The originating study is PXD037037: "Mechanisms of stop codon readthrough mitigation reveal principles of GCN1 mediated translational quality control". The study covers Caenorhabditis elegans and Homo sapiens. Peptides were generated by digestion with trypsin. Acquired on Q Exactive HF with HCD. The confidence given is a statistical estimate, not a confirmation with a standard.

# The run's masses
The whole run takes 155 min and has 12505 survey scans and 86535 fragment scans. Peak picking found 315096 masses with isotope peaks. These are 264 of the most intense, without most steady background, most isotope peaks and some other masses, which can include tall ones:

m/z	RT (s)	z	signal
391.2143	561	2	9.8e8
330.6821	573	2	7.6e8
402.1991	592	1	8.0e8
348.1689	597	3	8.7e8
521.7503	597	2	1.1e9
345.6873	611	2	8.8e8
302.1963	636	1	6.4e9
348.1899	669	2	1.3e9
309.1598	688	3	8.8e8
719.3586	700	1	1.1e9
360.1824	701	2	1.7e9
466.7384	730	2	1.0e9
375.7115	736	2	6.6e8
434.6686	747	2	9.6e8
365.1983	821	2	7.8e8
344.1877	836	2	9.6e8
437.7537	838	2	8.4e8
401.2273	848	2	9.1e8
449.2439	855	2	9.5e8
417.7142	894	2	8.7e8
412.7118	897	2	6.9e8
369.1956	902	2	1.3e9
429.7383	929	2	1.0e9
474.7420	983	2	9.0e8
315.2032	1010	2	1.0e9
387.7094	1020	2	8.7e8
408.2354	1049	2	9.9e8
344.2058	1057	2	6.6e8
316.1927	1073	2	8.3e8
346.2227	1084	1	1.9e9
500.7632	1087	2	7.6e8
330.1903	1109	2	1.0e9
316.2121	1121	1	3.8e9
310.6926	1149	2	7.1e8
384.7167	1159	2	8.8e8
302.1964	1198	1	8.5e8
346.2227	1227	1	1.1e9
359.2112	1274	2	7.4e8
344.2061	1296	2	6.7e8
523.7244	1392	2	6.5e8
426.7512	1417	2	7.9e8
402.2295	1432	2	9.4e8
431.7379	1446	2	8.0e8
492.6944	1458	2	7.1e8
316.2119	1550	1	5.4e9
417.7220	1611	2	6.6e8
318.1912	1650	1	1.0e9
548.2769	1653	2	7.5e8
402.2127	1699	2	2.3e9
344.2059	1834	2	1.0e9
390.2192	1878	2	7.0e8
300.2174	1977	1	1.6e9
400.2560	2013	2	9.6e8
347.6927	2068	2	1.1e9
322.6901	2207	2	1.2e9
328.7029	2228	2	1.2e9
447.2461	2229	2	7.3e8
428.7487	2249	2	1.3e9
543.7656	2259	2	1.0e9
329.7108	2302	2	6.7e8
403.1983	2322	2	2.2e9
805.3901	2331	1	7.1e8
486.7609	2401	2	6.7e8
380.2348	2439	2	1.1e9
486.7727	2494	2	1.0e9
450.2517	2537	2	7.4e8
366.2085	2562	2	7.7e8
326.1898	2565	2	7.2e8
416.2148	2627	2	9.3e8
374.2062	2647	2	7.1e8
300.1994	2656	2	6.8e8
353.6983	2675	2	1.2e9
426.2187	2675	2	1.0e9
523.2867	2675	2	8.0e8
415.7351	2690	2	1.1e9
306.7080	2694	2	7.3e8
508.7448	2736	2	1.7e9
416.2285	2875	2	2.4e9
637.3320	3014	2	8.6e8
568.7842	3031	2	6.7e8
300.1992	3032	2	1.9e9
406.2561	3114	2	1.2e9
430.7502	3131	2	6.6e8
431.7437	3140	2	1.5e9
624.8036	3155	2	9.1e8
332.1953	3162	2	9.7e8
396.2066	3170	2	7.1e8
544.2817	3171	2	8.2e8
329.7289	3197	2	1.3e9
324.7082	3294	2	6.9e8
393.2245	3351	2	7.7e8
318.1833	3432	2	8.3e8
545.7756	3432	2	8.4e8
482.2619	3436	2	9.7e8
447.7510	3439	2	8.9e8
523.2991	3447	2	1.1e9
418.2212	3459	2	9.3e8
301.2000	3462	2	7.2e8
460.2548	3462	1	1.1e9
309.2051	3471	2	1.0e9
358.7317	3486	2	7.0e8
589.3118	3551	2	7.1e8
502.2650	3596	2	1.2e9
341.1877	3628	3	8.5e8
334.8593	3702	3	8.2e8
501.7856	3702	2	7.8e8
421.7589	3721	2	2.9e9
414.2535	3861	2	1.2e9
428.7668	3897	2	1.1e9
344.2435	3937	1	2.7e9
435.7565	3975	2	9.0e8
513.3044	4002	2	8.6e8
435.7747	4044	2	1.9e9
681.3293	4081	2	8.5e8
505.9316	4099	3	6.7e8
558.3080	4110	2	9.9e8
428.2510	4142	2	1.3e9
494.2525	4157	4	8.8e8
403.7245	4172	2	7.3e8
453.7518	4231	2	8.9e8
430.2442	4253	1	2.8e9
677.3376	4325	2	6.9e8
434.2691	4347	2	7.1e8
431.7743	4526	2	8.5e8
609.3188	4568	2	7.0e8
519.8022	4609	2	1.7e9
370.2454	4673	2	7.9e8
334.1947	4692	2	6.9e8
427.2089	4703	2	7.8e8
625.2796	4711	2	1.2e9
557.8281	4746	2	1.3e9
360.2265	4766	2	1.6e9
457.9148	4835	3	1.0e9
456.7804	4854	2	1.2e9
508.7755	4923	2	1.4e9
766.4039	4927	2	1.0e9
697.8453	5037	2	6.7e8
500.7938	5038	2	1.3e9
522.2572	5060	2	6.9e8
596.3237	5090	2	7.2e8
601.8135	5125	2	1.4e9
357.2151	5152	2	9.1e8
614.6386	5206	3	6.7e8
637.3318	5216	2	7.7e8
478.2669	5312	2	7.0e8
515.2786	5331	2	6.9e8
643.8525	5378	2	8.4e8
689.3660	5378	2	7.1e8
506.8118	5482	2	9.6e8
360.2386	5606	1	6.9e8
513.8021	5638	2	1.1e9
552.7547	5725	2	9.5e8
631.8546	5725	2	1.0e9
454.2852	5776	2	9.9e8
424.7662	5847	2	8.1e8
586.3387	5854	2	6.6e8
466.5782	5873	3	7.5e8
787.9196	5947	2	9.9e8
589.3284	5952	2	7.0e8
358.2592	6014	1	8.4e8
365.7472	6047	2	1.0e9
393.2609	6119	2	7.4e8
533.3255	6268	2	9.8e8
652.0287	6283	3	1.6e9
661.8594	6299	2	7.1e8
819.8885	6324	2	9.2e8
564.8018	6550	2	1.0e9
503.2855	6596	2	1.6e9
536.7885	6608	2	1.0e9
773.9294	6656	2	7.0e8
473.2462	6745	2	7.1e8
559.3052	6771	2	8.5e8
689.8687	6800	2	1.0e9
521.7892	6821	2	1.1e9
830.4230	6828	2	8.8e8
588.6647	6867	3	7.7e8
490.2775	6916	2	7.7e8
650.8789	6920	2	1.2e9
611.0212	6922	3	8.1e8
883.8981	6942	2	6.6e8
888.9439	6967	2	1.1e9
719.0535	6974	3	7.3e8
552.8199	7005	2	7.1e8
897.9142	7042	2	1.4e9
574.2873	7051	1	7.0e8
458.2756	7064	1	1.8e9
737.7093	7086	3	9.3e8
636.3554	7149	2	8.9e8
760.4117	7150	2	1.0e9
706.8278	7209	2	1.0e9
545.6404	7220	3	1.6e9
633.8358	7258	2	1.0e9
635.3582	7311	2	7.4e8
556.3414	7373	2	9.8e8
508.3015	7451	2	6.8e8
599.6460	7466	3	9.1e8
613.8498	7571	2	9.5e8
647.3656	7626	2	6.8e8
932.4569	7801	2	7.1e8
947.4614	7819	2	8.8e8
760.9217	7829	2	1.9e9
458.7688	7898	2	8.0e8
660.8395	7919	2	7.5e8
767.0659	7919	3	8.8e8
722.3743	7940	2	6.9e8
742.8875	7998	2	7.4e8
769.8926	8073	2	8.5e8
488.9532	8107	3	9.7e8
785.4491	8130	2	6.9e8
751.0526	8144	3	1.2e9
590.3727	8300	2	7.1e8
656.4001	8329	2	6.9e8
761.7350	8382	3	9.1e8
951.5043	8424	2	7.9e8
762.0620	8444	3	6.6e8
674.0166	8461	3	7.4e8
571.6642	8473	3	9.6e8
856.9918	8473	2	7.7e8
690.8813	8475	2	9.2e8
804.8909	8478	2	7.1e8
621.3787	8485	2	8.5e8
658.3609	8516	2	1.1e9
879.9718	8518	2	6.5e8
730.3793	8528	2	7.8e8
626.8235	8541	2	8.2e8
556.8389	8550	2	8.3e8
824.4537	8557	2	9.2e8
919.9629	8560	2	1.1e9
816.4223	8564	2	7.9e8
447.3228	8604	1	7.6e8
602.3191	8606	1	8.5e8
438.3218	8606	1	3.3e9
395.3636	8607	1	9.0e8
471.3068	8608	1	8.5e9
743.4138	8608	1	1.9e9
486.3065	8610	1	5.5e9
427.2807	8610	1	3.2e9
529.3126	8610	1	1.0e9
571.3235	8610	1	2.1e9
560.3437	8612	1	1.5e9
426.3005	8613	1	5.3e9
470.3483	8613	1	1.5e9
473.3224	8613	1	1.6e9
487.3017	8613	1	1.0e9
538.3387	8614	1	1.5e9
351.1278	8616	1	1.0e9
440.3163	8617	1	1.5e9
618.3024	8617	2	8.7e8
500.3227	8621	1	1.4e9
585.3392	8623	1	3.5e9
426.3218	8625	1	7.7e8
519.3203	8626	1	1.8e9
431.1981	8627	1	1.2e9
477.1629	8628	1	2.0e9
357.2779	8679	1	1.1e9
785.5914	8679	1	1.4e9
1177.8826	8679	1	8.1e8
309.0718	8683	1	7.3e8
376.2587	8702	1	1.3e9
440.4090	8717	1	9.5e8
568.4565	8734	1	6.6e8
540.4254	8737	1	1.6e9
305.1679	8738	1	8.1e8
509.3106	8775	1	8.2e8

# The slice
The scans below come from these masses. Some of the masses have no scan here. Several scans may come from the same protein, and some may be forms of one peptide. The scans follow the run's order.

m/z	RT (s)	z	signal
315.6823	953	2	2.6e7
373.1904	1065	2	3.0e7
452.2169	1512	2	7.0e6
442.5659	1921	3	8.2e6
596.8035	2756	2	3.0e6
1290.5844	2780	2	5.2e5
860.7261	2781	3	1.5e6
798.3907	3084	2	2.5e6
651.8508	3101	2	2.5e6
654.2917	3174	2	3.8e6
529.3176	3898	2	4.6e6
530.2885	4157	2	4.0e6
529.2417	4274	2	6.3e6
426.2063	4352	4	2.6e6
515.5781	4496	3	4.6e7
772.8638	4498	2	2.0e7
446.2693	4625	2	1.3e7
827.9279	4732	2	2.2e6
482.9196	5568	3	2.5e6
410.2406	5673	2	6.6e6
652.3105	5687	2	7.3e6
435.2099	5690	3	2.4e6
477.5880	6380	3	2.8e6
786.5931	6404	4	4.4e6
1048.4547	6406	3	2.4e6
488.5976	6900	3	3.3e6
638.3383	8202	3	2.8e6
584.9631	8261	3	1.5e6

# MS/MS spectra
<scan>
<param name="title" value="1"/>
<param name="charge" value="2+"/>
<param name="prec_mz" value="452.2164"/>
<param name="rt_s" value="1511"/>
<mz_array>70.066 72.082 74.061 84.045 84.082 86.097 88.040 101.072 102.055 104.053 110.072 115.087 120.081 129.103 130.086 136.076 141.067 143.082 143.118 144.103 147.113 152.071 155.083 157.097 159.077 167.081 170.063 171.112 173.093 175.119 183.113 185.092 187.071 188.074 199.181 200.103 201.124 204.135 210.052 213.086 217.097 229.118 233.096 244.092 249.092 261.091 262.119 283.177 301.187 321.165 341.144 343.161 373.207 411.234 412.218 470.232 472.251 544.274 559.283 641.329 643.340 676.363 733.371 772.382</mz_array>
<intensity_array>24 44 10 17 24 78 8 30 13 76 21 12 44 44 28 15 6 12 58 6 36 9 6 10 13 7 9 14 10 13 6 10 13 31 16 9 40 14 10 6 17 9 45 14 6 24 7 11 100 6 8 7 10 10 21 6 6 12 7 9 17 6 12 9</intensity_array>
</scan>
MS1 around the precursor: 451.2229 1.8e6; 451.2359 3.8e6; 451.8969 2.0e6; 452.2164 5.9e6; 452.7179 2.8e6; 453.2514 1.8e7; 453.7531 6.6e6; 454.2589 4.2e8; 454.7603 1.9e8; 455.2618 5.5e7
Matches: {"MEVDQPGK": "99%"}
Explained peaks: imm. P = 70.066; imm. V = 72.082; imm. E-H2O = 84.045; imm. K-NH3 = 84.082; imm. D = 88.040; imm. Q = 101.072; imm. E = 102.055; imm. M = 104.053; y1-H2O = 129.103; y1-NH3 = 130.086; y1 = 147.113; y2 = 204.135; a2 = 233.096; b2 = 261.091; y3-H2O = 283.177; y3 = 301.187; internal DQP = 341.144; internal VDQ = 343.161; y4-H2O = 411.234; y4-NH3 = 412.218; y5 = 544.274; y6 = 643.340; y7 = 772.382

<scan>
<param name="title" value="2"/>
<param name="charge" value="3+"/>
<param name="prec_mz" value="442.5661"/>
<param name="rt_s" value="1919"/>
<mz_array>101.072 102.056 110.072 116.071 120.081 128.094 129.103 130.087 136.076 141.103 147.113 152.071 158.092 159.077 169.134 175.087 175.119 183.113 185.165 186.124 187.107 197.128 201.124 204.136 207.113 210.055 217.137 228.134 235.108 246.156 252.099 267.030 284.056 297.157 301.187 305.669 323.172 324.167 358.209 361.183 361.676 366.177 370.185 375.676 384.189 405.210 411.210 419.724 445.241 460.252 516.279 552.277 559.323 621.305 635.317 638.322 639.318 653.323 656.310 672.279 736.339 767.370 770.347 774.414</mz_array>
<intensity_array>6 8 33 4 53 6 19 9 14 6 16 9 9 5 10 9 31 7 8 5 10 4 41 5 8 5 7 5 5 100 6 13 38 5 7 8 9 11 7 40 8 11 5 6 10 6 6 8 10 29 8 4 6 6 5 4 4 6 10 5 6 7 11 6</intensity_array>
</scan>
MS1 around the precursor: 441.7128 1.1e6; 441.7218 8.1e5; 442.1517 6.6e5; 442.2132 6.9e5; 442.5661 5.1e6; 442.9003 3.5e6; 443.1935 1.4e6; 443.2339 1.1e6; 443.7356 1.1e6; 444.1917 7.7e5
Matches: {"DLHK[+58.0055]TNVVDAR": "75%", "something else": "25%"}
Explained peaks: imm. H = 110.072; y1-NH3 = 158.092; y1 = 175.119; a2 = 201.124; y2 = 246.156; internal HK[+58.0055] = 324.167; y3 = 361.183; b3 = 366.177; b6-NH3^2+ = 375.676; b6^2+ = 384.189; y4 = 460.252; b4 = 552.277; y5 = 559.323; b5-H2O = 635.317; b5 = 653.323; b6 = 767.370; y7 = 774.414

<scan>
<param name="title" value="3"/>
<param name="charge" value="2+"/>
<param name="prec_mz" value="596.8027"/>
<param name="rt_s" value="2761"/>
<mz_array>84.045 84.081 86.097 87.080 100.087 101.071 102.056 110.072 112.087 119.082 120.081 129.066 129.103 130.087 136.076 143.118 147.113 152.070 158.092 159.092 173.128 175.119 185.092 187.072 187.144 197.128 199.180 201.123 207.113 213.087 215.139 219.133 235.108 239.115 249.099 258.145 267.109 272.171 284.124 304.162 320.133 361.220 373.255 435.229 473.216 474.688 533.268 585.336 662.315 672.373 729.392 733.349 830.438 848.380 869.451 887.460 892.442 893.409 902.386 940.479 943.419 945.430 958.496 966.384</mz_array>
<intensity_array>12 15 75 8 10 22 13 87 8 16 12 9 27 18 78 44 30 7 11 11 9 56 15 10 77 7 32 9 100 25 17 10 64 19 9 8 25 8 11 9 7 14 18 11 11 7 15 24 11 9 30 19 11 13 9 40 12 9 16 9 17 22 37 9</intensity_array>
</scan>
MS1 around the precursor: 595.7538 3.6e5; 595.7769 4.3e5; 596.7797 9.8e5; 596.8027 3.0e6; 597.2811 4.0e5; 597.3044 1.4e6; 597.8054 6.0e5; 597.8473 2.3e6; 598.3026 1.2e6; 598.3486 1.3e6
Matches: {"AYAGTGSPDVVR": "99%"}
Explained peaks: imm. R-NH3 = 112.087; imm. Y = 136.076; y1-NH3 = 158.092; y1 = 175.119; a2 = 207.113; b2 = 235.108; y3 = 373.255; y9-H2O^2+ = 435.229; y5 = 585.336; y6 = 672.373; y7 = 729.392; y8 = 830.438; y9-H2O = 869.451; y9 = 887.460; y10-H2O = 940.479; y10 = 958.496

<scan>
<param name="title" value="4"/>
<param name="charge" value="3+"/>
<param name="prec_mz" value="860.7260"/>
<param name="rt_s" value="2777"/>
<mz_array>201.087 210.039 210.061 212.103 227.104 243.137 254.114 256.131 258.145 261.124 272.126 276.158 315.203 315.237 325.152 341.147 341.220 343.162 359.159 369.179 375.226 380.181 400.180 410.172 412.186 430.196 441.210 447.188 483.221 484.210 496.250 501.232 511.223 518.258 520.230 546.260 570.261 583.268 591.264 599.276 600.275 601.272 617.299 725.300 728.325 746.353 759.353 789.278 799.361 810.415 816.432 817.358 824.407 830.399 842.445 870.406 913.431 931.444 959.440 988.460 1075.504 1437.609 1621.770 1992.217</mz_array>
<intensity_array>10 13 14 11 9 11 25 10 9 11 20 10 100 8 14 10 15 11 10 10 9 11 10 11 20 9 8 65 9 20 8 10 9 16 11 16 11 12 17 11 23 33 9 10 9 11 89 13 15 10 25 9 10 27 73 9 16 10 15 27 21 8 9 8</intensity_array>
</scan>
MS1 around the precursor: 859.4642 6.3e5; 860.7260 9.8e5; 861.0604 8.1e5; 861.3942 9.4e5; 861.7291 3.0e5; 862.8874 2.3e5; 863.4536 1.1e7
Matches: {"EAAASASSAAAAPSSSSTSGTAPAAEDEK": "99%"}
Explained peaks: b2 = 201.087; b3-H2O = 254.114; internal APS = 256.131; y2-H2O = 258.145; b3 = 272.126; y2 = 276.158; b4-H2O = 325.152; b4 = 343.162; internal PSSS = 359.159; internal PAAE = 369.179; y7^2+ = 380.181; b5-H2O = 412.186; b5 = 430.196; b6-H2O = 483.221; b6 = 501.232; y4 = 520.230; b7-H2O = 570.261; y5 = 591.264; b9-H2O = 728.325; y7 = 759.353; b10-H2O = 799.361; b10 = 817.358; y8 = 830.399; b11-H2O = 870.406; y9-H2O = 913.431; y9 = 931.444; b12 = 959.440; y10 = 988.460; y11 = 1075.504; y15 = 1437.609

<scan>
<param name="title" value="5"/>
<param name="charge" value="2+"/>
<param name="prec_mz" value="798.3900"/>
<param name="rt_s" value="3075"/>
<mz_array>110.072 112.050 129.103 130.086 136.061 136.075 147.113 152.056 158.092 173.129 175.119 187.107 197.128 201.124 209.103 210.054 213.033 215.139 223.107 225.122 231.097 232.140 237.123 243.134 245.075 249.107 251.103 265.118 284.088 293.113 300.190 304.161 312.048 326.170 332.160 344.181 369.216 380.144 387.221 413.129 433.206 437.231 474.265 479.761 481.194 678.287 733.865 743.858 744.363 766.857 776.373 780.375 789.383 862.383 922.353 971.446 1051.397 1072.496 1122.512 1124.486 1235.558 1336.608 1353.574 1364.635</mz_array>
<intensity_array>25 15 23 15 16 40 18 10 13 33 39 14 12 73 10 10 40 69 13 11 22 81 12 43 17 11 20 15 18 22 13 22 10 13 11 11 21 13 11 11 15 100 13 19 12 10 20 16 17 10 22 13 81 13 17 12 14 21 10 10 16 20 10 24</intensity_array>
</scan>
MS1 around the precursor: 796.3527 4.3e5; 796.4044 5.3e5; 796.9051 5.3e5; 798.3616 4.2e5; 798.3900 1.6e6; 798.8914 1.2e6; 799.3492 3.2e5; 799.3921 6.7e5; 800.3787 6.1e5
Matches: {"ELTYTDNREIEGR": "99%"}
Explained peaks: imm. Y = 136.075; y1-NH3 = 158.092; y1 = 175.119; a2 = 215.139; b2-H2O = 225.122; y2 = 232.140; internal TY-CO = 237.123; b2 = 243.134; internal TY = 265.118; b3-H2O = 326.170; b3 = 344.181; internal YTD = 380.144; y7^2+ = 437.231; y4 = 474.265; internal TYTD = 481.194; y12^2+ = 733.865; p-H2O^2+ = 789.383; y9-NH3 = 1072.496; b9 = 1122.512; y10-NH3 = 1235.558; y11-NH3 = 1336.608; b11 = 1364.635

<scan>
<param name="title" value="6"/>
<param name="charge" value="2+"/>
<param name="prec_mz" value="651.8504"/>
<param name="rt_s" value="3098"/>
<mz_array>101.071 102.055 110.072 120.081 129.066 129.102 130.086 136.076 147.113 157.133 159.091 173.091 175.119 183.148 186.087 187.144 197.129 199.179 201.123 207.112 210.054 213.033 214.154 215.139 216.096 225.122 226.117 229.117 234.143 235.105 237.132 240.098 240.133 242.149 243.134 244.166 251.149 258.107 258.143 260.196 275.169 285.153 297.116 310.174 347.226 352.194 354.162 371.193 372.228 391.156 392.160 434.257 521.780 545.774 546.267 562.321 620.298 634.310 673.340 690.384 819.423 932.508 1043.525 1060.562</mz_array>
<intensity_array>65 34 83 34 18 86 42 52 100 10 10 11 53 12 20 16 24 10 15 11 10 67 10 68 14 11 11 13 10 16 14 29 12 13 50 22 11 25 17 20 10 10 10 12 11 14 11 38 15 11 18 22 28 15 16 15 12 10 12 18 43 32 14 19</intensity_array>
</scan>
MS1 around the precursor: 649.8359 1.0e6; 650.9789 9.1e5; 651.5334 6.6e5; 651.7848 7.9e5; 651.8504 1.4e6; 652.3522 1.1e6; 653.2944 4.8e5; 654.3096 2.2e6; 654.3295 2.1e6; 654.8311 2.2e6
Matches: {"IEQLEQQSSLK": "99%"}
Explained peaks: imm. Q = 101.071; imm. E = 102.055; y1-H2O = 129.102; y1-NH3 = 130.086; y1 = 147.113; a2 = 215.139; b2-H2O = 225.122; b2 = 243.134; y2 = 260.196; y3 = 347.226; b3-NH3 = 354.162; b3 = 371.193; y4 = 434.257; y9-H2O^2+ = 521.780; y5 = 562.321; y6-NH3 = 673.340; y6 = 690.384; y7 = 819.423; y8 = 932.508; y9-NH3 = 1043.525; y9 = 1060.562

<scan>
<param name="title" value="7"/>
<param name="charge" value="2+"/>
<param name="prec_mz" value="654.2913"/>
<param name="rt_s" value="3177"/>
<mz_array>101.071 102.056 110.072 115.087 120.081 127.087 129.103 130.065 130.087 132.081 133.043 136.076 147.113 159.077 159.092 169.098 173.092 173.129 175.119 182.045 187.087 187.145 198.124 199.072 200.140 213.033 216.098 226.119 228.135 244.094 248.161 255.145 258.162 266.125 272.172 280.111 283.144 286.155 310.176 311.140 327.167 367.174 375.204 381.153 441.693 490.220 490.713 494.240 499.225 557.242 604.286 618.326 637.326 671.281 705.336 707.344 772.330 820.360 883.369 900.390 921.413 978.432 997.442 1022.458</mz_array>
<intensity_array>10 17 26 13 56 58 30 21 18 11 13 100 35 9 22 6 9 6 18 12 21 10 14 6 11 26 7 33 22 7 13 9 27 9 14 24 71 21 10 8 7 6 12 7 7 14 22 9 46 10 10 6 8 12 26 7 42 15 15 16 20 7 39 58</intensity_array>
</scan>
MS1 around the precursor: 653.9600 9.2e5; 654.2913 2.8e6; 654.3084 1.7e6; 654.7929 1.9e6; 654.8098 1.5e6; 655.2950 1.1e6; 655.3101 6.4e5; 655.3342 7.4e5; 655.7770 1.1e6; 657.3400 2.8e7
Matches: {"YFPQTNSC[+57.0215]YK": "99%"}
Explained peaks: imm. Q = 101.071; imm. F = 120.081; y1-H2O = 129.103; y1-NH3 = 130.087; imm. C(cam) = 133.043; imm. Y = 136.076; y1 = 147.113; internal PQ-CO = 198.124; internal TN = 216.098; internal PQ = 226.119; a2 = 283.144; y2 = 310.176; b2 = 311.140; internal PQT = 327.167; y7-H2O^2+ = 441.693; y8-H2O^2+ = 490.220; y8-NH3^2+ = 490.713; y8^2+ = 499.225; y4 = 557.242; y5 = 671.281; y6 = 772.330; b7-H2O = 820.360; y7-NH3 = 883.369; y7 = 900.390; y8 = 997.442

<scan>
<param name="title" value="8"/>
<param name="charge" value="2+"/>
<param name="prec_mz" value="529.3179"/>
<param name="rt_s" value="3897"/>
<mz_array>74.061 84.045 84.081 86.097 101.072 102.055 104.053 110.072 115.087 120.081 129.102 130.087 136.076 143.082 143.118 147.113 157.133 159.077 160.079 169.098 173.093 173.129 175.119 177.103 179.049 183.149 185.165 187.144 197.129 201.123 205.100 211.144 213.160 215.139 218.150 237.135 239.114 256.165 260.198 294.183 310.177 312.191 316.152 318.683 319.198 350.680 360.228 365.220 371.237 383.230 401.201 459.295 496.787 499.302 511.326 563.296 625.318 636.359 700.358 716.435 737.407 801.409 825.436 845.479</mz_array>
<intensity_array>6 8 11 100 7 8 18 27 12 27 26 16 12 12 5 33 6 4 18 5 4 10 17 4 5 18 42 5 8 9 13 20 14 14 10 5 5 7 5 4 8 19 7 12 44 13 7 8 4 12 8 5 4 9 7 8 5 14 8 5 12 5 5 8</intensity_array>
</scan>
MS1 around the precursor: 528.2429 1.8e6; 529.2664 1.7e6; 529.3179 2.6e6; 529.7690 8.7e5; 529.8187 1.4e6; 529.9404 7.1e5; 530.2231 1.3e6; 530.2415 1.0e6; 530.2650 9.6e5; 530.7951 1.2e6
Matches: {"LVEGTVVNVK": "98%"}
Explained peaks: imm. T = 74.061; imm. E-H2O = 84.045; imm. K-NH3 = 84.081; imm. L/I = 86.097; imm. E = 102.055; y1-H2O = 129.102; y1-NH3 = 130.087; y1 = 147.113; a2 = 185.165; b2 = 213.160; y3 = 360.228; y4 = 459.295; y7 = 716.435; y8 = 845.479

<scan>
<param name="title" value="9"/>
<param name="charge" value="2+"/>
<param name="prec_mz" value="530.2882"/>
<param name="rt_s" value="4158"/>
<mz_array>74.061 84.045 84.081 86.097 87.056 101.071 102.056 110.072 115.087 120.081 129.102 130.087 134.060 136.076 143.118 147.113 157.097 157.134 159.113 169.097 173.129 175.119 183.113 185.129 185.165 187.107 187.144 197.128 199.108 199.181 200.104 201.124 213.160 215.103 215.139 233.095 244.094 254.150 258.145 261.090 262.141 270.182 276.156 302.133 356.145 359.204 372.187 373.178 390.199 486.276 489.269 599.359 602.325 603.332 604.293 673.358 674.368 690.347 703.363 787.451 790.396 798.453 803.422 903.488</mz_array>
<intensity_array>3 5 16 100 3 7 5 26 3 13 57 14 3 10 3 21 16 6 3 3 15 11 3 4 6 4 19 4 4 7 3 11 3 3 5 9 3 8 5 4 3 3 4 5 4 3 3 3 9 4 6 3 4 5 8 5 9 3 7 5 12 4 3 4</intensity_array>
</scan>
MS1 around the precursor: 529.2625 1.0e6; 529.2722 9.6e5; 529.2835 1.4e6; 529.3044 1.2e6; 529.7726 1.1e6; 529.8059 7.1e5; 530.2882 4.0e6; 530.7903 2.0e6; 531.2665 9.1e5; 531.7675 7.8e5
Matches: {"GVLSVDVNEK": "99%"}
Explained peaks: imm. E-H2O = 84.045; imm. K-NH3 = 84.081; imm. L/I = 86.097; imm. N = 87.056; imm. E = 102.056; a2 = 129.102; y1-NH3 = 130.087; y1 = 147.113; b2 = 157.097; internal SV-CO = 159.113; internal SV-H2O = 169.097; internal LS-CO = 173.129; internal LS-H2O = 183.113; internal VL-CO = 185.165; internal SV = 187.107; internal LS = 201.124; internal VL = 213.160; internal VD = 215.103; internal NE = 244.094; y2-H2O = 258.145; b3 = 270.182; y2 = 276.156; internal SVD = 302.133; y3-H2O = 372.187; y3-NH3 = 373.178; y3 = 390.199; y4 = 489.269; y5 = 604.293; y6 = 703.363; y7 = 790.396; y8 = 903.488

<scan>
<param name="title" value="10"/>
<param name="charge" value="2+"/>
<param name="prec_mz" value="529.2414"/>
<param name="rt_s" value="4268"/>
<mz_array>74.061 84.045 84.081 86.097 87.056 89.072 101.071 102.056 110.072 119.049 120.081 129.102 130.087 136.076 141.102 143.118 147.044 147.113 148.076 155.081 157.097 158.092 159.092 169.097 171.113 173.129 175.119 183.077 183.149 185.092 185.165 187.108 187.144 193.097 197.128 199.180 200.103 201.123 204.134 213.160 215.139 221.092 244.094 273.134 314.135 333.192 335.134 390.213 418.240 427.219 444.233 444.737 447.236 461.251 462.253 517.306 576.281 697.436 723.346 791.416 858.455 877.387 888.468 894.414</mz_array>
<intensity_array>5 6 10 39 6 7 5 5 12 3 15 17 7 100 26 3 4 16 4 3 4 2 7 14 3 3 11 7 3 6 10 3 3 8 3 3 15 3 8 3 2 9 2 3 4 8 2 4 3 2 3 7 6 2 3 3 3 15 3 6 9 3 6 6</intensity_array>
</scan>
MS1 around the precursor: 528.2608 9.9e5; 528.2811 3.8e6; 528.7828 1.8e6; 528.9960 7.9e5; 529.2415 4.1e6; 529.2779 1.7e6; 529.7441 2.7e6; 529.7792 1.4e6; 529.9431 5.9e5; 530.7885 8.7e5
Matches: {"YGNFENWK": "99%"}
Explained peaks: imm. E-H2O = 84.045; imm. K-NH3 = 84.081; imm. N = 87.056; imm. E = 102.056; imm. F = 120.081; y1-H2O = 129.102; y1-NH3 = 130.087; imm. Y = 136.076; y1 = 147.113; imm. W = 159.092; a2 = 193.097; b2 = 221.092; y2 = 333.192; b3 = 335.134; y3 = 447.236; y4 = 576.281; y5 = 723.346; y7-NH3 = 877.387; y7 = 894.414

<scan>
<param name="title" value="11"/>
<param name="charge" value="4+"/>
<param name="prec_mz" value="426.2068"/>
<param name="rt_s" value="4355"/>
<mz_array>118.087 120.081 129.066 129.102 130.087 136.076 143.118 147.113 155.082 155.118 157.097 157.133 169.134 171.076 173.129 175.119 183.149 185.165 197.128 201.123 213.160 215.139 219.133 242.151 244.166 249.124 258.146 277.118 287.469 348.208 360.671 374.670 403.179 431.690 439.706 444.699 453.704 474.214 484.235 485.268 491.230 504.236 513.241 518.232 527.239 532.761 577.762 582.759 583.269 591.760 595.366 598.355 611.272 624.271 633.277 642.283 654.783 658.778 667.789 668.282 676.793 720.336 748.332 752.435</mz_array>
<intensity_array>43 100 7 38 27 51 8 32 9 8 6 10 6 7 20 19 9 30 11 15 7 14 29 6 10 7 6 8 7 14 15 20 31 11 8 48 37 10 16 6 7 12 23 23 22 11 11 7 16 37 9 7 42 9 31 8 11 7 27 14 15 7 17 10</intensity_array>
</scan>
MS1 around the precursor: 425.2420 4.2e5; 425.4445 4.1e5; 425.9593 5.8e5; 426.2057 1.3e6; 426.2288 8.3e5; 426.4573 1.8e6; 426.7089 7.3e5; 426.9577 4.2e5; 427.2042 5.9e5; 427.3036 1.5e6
Matches: unassigned

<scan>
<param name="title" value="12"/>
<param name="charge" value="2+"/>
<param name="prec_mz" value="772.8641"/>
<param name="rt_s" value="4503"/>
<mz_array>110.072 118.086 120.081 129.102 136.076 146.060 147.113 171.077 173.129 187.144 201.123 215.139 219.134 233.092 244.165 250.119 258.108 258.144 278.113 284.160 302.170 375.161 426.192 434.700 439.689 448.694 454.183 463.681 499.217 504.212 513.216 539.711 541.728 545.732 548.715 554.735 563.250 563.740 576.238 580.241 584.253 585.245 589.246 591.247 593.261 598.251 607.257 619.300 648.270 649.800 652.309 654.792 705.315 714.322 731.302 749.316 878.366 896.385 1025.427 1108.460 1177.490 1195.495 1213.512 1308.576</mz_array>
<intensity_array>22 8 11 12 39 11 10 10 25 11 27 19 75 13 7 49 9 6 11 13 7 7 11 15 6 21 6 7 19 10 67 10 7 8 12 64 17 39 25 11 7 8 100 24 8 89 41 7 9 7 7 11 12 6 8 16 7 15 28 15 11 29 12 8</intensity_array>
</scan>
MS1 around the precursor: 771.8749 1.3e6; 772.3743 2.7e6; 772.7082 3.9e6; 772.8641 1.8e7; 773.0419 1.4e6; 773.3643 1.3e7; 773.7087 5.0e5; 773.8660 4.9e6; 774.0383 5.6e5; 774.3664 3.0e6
Matches: {"VGC[+57.0215]HHGTFETSLTV": "99%"}
Explained peaks: imm. H = 110.072; y1 = 118.086; imm. F = 120.081; a2 = 129.102; internal LT-CO = 187.144; y2-H2O = 201.123; internal LT = 215.139; y2 = 219.134; internal TSL-H2O = 284.160; internal TSL = 302.170; b7^2+ = 375.161; a4 = 426.192; b8-H2O^2+ = 439.689; b8^2+ = 448.694; b4 = 454.183; b9-H2O^2+ = 504.212; b9^2+ = 513.216; b10-H2O^2+ = 554.735; a5 = 563.250; b10^2+ = 563.740; b5 = 591.247; b11-H2O^2+ = 598.251; b11^2+ = 607.257; b6 = 648.270; b12-H2O^2+ = 654.792; b13-H2O^2+ = 705.315; b13^2+ = 714.322; b7-H2O = 731.302; b7 = 749.316; b8-H2O = 878.366; b8 = 896.385; b9 = 1025.427; b10-H2O = 1108.460; b11-H2O = 1195.495; b11 = 1213.512; b12-H2O = 1308.576

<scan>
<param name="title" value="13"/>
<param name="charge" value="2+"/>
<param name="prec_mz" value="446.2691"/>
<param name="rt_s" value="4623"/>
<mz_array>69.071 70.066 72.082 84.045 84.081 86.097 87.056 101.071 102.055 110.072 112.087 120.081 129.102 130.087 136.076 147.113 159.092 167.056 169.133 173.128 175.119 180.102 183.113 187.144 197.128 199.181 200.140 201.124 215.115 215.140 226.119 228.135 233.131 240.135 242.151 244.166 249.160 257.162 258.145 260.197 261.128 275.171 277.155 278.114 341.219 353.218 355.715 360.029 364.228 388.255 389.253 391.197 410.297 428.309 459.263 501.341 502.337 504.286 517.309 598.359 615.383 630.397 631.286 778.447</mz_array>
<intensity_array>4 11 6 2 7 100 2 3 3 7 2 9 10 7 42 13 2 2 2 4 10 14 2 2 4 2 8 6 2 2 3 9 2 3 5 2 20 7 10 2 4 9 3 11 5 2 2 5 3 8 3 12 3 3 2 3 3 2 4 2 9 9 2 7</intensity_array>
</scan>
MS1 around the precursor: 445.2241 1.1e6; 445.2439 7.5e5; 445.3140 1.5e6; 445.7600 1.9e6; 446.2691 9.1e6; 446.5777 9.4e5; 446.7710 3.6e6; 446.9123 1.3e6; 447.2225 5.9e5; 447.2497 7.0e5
Matches: {"IYNLLQK": "99%"}
Explained peaks: imm. Q-NH3 = 84.045; imm. K-NH3 = 84.081; imm. L/I = 86.097; imm. N = 87.056; imm. Q = 101.071; y1-H2O = 129.102; y1-NH3 = 130.087; imm. Y = 136.076; y1 = 147.113; internal NL-CO = 200.140; internal NL = 228.135; internal LQ = 242.151; a2 = 249.160; y2-H2O = 257.162; y2-NH3 = 258.145; y2 = 275.171; b2 = 277.155; internal YN = 278.114; internal NLL = 341.219; y3 = 388.255; b3 = 391.197; y4 = 501.341; b4 = 504.286; y5-NH3 = 598.359; y5 = 615.383; y6 = 778.447

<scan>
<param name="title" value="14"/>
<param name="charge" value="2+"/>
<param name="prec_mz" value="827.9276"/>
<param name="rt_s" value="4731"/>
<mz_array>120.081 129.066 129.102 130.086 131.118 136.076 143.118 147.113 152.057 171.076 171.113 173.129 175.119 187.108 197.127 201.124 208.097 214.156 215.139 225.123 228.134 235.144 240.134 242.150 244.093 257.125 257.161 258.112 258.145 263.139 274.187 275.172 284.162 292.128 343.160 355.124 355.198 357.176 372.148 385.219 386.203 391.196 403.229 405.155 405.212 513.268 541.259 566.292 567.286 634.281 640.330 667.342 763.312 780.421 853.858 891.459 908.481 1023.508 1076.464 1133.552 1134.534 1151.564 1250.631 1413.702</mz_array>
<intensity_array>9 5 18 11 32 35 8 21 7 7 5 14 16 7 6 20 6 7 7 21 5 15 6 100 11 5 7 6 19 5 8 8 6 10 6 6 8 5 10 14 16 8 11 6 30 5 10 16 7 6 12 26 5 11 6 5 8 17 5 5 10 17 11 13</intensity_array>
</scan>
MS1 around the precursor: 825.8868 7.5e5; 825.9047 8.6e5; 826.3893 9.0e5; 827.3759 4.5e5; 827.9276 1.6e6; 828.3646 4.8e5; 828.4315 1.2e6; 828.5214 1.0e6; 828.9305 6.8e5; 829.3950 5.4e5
Matches: {"LQYVQDQITYQQK": "99%"}
Explained peaks: y1-H2O = 129.102; y1-NH3 = 130.086; imm. Y = 136.076; y1 = 147.113; internal IT-H2O = 197.127; a2 = 214.156; internal IT = 215.139; b2-NH3 = 225.123; internal VQ = 228.134; internal YV-CO = 235.144; b2 = 242.150; internal QD = 244.093; internal QQ = 257.125; y2-H2O = 257.161; y2-NH3 = 258.145; internal YV = 263.139; y2 = 275.172; internal QY = 292.128; internal VQD = 343.160; internal DQI = 357.176; internal QDQ = 372.148; y3-H2O = 385.219; y3-NH3 = 386.203; internal QYV = 391.196; y3 = 403.229; b3 = 405.212; y4 = 566.292; y9-H2O^2+ = 567.286; y5 = 667.342; y6 = 780.421; y7-NH3 = 891.459; y7 = 908.481; y8 = 1023.508; y9-H2O = 1133.552; y9-NH3 = 1134.534; y9 = 1151.564; y10 = 1250.631; y11 = 1413.702

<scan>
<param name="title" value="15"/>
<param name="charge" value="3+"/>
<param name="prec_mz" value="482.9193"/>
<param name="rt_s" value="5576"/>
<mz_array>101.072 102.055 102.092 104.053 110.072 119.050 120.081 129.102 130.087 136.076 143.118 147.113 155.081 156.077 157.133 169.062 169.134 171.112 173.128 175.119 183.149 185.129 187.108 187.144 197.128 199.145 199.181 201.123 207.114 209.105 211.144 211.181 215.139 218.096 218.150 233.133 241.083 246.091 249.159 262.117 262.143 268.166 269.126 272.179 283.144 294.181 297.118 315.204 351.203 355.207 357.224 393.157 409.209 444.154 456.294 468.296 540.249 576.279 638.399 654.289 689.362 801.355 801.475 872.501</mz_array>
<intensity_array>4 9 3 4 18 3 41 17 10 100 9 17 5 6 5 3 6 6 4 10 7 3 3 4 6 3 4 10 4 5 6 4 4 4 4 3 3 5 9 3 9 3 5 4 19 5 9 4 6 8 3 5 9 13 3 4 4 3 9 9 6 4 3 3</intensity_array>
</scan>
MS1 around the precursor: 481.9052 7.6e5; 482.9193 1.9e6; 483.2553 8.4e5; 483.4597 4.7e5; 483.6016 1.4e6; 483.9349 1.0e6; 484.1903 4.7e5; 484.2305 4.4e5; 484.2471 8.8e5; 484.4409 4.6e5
Matches: {"EGGAM[+15.9949]LAYGLIHAK": "99%"}
Explained peaks: a1 = 102.055; imm. M = 104.053; imm. H = 110.072; y1-H2O = 129.102; y1-NH3 = 130.087; imm. Y = 136.076; internal GL-CO = 143.118; y1 = 147.113; internal LA-CO = 157.133; b2-H2O = 169.062; internal GL = 171.112; internal LA = 185.129; y2-NH3 = 201.123; internal HA = 209.105; y2 = 218.150; b4-H2O = 297.118; y3 = 355.207; b5-H2O = 444.154; y4 = 468.296; y6 = 638.399; y8 = 872.501

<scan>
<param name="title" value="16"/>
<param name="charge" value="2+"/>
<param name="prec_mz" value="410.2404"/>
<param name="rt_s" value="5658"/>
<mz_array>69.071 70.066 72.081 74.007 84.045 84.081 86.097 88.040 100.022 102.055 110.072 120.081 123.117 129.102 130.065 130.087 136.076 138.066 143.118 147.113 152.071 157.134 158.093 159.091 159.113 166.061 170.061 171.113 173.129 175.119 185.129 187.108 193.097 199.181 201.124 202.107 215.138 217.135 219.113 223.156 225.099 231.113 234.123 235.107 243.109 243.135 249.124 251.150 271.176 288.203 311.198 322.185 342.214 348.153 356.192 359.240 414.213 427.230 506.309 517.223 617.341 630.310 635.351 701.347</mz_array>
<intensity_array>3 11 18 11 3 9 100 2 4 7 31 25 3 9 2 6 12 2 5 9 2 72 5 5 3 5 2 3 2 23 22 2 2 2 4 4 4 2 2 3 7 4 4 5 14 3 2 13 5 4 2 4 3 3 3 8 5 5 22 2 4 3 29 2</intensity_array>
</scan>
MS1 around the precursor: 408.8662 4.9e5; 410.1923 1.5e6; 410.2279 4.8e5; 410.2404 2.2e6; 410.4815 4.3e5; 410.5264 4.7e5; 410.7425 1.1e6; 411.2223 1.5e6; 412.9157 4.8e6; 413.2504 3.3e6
Matches: {"ALEFALR": "99%"}
Explained peaks: imm. E-H2O = 84.045; imm. L/I = 86.097; imm. E = 102.055; imm. F = 120.081; a2 = 157.134; y1-NH3 = 158.093; y1 = 175.119; b2 = 185.129; internal LE-CO = 215.138; internal FA = 219.113; internal LE = 243.135; y2-NH3 = 271.176; y2 = 288.203; y3-NH3 = 342.214; internal EFA = 348.153; y3 = 359.240; y4 = 506.309; y5-H2O = 617.341; y5 = 635.351

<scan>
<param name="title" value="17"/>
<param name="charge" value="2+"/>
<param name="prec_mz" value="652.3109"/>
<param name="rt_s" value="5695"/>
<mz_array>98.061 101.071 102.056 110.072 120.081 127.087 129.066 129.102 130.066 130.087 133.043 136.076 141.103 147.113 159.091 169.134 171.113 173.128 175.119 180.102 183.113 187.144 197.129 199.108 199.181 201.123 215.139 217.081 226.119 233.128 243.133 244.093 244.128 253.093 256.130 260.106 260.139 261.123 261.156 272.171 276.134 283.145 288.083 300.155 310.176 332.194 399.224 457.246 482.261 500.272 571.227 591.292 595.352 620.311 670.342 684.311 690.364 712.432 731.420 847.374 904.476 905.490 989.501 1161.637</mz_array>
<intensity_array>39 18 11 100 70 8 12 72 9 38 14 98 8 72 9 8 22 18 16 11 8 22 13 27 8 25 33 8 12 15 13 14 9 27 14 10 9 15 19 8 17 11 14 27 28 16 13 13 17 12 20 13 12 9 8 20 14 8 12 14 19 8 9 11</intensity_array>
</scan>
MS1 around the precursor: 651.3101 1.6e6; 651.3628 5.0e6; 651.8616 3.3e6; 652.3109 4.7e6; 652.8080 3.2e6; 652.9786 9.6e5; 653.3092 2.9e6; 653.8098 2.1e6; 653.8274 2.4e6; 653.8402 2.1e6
Matches: {"HDGNFIYFYK": "99%"}
Explained peaks: imm. H = 110.072; imm. F = 120.081; y1-H2O = 129.102; y1-NH3 = 130.087; imm. Y = 136.076; y1 = 147.113; b2 = 253.093; y2 = 310.176; y3 = 457.246; b5 = 571.227; y4 = 620.311; b6 = 684.311; b7 = 847.374

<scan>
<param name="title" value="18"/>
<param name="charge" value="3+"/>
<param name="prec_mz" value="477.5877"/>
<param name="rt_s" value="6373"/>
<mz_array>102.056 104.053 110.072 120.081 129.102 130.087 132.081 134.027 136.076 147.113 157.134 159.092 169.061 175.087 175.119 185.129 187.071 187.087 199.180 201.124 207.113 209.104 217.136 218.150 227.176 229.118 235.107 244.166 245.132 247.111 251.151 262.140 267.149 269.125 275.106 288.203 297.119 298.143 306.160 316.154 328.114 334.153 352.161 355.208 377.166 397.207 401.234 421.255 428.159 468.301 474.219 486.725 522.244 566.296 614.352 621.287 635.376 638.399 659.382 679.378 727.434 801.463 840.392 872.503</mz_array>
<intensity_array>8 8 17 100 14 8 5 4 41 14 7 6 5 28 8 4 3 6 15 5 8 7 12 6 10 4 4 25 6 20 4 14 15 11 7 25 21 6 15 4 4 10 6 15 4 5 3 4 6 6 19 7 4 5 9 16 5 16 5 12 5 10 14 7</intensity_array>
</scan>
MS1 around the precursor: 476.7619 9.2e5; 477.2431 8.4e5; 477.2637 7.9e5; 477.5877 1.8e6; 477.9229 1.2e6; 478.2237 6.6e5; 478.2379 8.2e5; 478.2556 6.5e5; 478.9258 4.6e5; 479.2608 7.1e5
Relative to scan 15, this peptide measures about 15.99 Da lighter. Shared peaks include scan 15's y1, y2, y3, y6 and y8.
Matches: {"EGGAMLAYGLIHAK": "99%"}
Explained peaks: a1 = 102.056; imm. M = 104.053; imm. H = 110.072; y1-H2O = 129.102; y1-NH3 = 130.087; imm. Y = 136.076; y1 = 147.113; b2-H2O = 169.061; b2 = 187.071; y2-NH3 = 201.124; y2 = 218.150; b4-H2O = 297.119; y3 = 355.208; y7^2+ = 401.234; internal GLIH = 421.255; b5-H2O = 428.159; y6 = 638.399; y7 = 801.463; y8 = 872.503

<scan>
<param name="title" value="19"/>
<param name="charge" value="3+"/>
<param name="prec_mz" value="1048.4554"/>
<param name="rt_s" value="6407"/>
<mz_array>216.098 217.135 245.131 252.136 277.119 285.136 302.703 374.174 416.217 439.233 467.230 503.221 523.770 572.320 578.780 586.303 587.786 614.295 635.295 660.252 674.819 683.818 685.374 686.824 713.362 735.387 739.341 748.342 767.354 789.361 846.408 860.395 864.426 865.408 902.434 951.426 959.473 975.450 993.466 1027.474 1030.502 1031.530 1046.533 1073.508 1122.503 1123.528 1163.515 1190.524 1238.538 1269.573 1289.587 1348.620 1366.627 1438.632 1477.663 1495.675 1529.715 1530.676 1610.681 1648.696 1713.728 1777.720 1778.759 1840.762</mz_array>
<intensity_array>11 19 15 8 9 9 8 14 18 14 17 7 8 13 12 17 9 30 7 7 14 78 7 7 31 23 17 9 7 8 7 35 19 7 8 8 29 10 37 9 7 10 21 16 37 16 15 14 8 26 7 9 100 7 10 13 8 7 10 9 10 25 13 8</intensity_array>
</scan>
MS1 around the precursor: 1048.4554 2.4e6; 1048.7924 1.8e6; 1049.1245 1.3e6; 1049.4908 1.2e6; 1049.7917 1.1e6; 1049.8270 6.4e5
Matches: {"LSEHFVM[+15.9949]VNTEDDDEPFEEEYRPDGK": "99%"}
Explained peaks: internal NT = 216.098; internal PF-CO = 217.135; internal PF = 245.131; internal FE = 277.119; internal HF = 285.136; internal EPF = 374.174; y4 = 416.217; a4 = 439.233; b4 = 467.230; y5 = 572.320; b10-H2O^2+ = 578.780; a5 = 586.303; b10^2+ = 587.786; b5 = 614.295; y10^2+ = 635.295; y11-H2O^2+ = 674.819; y11^2+ = 683.818; a6 = 685.374; b6 = 713.362; y6 = 735.387; y12-H2O^2+ = 739.341; y12^2+ = 748.342; y7-H2O = 846.408; b7 = 860.395; y7 = 864.426; b8 = 959.473; y8-H2O = 975.450; y8 = 993.466; b9 = 1073.508; y9 = 1122.503; y10 = 1269.573; y11-H2O = 1348.620; y11 = 1366.627; y12-H2O = 1477.663; y12 = 1495.675; y13 = 1610.681; b14 = 1648.696; b15-CH4SO = 1713.728; b15 = 1777.720; y15 = 1840.762

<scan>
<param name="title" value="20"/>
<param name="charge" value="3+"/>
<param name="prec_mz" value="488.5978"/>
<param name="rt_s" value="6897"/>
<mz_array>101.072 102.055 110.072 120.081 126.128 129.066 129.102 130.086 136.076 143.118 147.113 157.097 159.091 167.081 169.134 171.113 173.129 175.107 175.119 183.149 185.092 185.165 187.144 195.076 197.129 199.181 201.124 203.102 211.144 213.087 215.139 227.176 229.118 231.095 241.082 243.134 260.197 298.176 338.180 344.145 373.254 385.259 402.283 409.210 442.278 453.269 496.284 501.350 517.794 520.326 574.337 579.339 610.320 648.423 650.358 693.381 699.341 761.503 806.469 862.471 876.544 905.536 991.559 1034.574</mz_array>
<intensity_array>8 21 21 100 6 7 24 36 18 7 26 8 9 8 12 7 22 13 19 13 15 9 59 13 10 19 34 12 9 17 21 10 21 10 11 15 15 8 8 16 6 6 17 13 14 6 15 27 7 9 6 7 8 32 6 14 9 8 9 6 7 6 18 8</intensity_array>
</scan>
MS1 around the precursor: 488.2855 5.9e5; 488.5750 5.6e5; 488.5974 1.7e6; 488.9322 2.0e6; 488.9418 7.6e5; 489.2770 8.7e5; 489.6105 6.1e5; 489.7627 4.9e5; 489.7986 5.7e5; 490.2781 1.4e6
Matches: {"EETIDDLFVVRK": "99%"}
Explained peaks: a1 = 102.055; imm. F = 120.081; y1-H2O = 129.102; y1-NH3 = 130.086; y1 = 147.113; a2 = 231.095; b2-H2O = 241.082; internal IDD = 344.145; y3-NH3 = 385.259; y3 = 402.283; y8^2+ = 496.284; y4 = 501.350; y5 = 648.423; y6 = 761.503; y8 = 991.559

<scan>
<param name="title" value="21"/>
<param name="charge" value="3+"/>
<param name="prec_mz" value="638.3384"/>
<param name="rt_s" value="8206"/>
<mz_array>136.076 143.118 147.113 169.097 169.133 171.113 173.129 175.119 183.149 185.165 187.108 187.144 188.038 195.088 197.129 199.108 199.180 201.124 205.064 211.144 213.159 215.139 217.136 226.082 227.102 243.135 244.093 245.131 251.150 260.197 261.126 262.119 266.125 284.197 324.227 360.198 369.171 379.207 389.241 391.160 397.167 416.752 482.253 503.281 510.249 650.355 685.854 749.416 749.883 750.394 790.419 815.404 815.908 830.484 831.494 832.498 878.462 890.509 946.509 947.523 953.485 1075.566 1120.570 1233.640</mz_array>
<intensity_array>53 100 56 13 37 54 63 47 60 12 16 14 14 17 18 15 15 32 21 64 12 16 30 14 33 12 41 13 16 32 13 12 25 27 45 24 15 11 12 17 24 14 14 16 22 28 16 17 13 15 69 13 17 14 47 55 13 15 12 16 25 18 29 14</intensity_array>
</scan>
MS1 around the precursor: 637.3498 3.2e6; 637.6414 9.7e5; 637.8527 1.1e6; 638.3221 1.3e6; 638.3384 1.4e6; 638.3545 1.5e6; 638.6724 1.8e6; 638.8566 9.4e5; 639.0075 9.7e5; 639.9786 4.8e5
Matches: {"GLIMAGHLNQEVFNELK": "99%"}
Explained peaks: a2 = 143.118; y1 = 147.113; b2 = 171.113; y2 = 260.197; internal AGH = 266.125; b3 = 284.197; internal AGHL = 379.207; y3 = 389.241; internal FNE = 391.160; internal MAGH = 397.167; y4 = 503.281; y5 = 650.355; y11^2+ = 685.854; y6 = 749.416; y13^2+ = 749.883; y14^2+ = 815.404; y14^2+ isotope = 815.908; y7 = 878.462; y9 = 1120.570; y10 = 1233.640

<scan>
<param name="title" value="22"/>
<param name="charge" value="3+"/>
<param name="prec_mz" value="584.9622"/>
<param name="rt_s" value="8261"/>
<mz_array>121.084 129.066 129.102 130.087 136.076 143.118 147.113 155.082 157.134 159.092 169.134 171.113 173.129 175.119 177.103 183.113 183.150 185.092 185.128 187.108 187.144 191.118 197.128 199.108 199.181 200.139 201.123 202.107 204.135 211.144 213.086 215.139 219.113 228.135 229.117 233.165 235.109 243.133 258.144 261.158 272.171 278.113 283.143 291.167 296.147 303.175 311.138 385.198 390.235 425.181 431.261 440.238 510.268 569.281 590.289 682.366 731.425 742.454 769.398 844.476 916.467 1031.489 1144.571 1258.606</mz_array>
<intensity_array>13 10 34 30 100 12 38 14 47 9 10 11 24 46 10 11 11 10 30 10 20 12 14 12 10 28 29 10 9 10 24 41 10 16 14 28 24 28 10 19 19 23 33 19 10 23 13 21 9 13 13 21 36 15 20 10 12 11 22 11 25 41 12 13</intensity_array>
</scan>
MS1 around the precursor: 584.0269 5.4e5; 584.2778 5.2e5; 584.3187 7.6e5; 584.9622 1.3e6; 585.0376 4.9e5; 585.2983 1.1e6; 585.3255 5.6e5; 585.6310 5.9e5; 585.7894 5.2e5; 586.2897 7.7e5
Matches: {"LAFYNIDFSLEHQR": "99%"}
Explained peaks: imm. Y = 136.076; a2 = 157.134; y1 = 175.119; b2 = 185.128; y2 = 303.175; y6^2+ = 385.198; internal FYN = 425.181; y3 = 440.238; y4 = 569.281; y5 = 682.366; y6 = 769.398; y7 = 916.467; y8 = 1031.489; y9 = 1144.571; y10 = 1258.606

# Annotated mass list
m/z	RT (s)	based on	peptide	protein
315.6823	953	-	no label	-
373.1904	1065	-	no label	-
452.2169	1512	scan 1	MEVDQPGK	rpn-2
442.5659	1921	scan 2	DLHK[+58.0055]TNVVDAR (uncertain)	stha-3, if the peptide is right
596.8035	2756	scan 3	AYAGTGSPDVVR	rpn-2
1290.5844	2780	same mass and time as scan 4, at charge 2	EAAASASSAAAAPSSSSTSGTAPAAEDEK	rpn-2
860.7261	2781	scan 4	EAAASASSAAAAPSSSSTSGTAPAAEDEK	rpn-2
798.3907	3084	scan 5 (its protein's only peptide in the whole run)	ELTYTDNREIEGR	exc-4 (rests on one peptide)
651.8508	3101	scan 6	IEQLEQQSSLK	klp-12
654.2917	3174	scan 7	YFPQTNSC[+57.0215]YK	clec-1
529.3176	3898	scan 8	LVEGTVVNVK	ATP-dependent Clp protease ATP-binding subunit clpX-like, mitochondrial (P90788)
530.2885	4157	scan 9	GVLSVDVNEK	klp-12
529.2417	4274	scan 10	YGNFENWK	clec-1
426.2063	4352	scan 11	no label	-
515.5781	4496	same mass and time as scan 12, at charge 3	VGC[+57.0215]HHGTFETSLTV	stha-3
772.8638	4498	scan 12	VGC[+57.0215]HHGTFETSLTV	stha-3
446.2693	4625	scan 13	IYNLLQK	dcap-1
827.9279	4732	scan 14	LQYVQDQITYQQK	klp-12
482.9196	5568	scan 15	EGGAM[+15.9949]LAYGLIHAK	rpn-2
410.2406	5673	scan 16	ALEFALR	rpn-2
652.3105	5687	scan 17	HDGNFIYFYK	dcap-1
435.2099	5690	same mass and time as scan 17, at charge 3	HDGNFIYFYK	dcap-1
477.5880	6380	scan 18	EGGAMLAYGLIHAK	rpn-2
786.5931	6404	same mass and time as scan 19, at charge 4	LSEHFVM[+15.9949]VNTEDDDEPFEEEYRPDGK	txdc-12.1
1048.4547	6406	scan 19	LSEHFVM[+15.9949]VNTEDDDEPFEEEYRPDGK	txdc-12.1
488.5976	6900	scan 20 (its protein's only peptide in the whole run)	EETIDDLFVVRK	Bms1-type G domain-containing protein (Q9N306) (rests on one peptide)
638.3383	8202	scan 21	GLIMAGHLNQEVFNELK	rpn-2
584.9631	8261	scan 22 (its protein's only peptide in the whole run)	LAFYNIDFSLEHQR	fli-1 (rests on one peptide)

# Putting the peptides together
- Scans 1, 3, 4, 15, 16, 18 and 21: 6 peptides of 26S proteasome non-ATPase regulatory subunit 1 (rpn-2, Q18115). These scans cover residues 94-100, 416-429, 495-511, 568-579 and 833-869 of its 965 residues.
- Scans 6, 9 and 14: 3 peptides of Kinesin-like protein klp-12 (klp-12, G5EGS3). These scans cover residues 912-924, 998-1008 and 1286-1295 of its 1605 residues.
- Scans 7 and 10: 2 peptides of C-type lectin domain-containing protein (clec-1, Q22966). These scans cover residues 30-39 and 103-110 of its 173 residues.
- Scans 13 and 17: 2 peptides of mRNA-decapping enzyme 1 (dcap-1, Q9N363). These scans cover residues 94-103 and 122-128 of its 332 residues.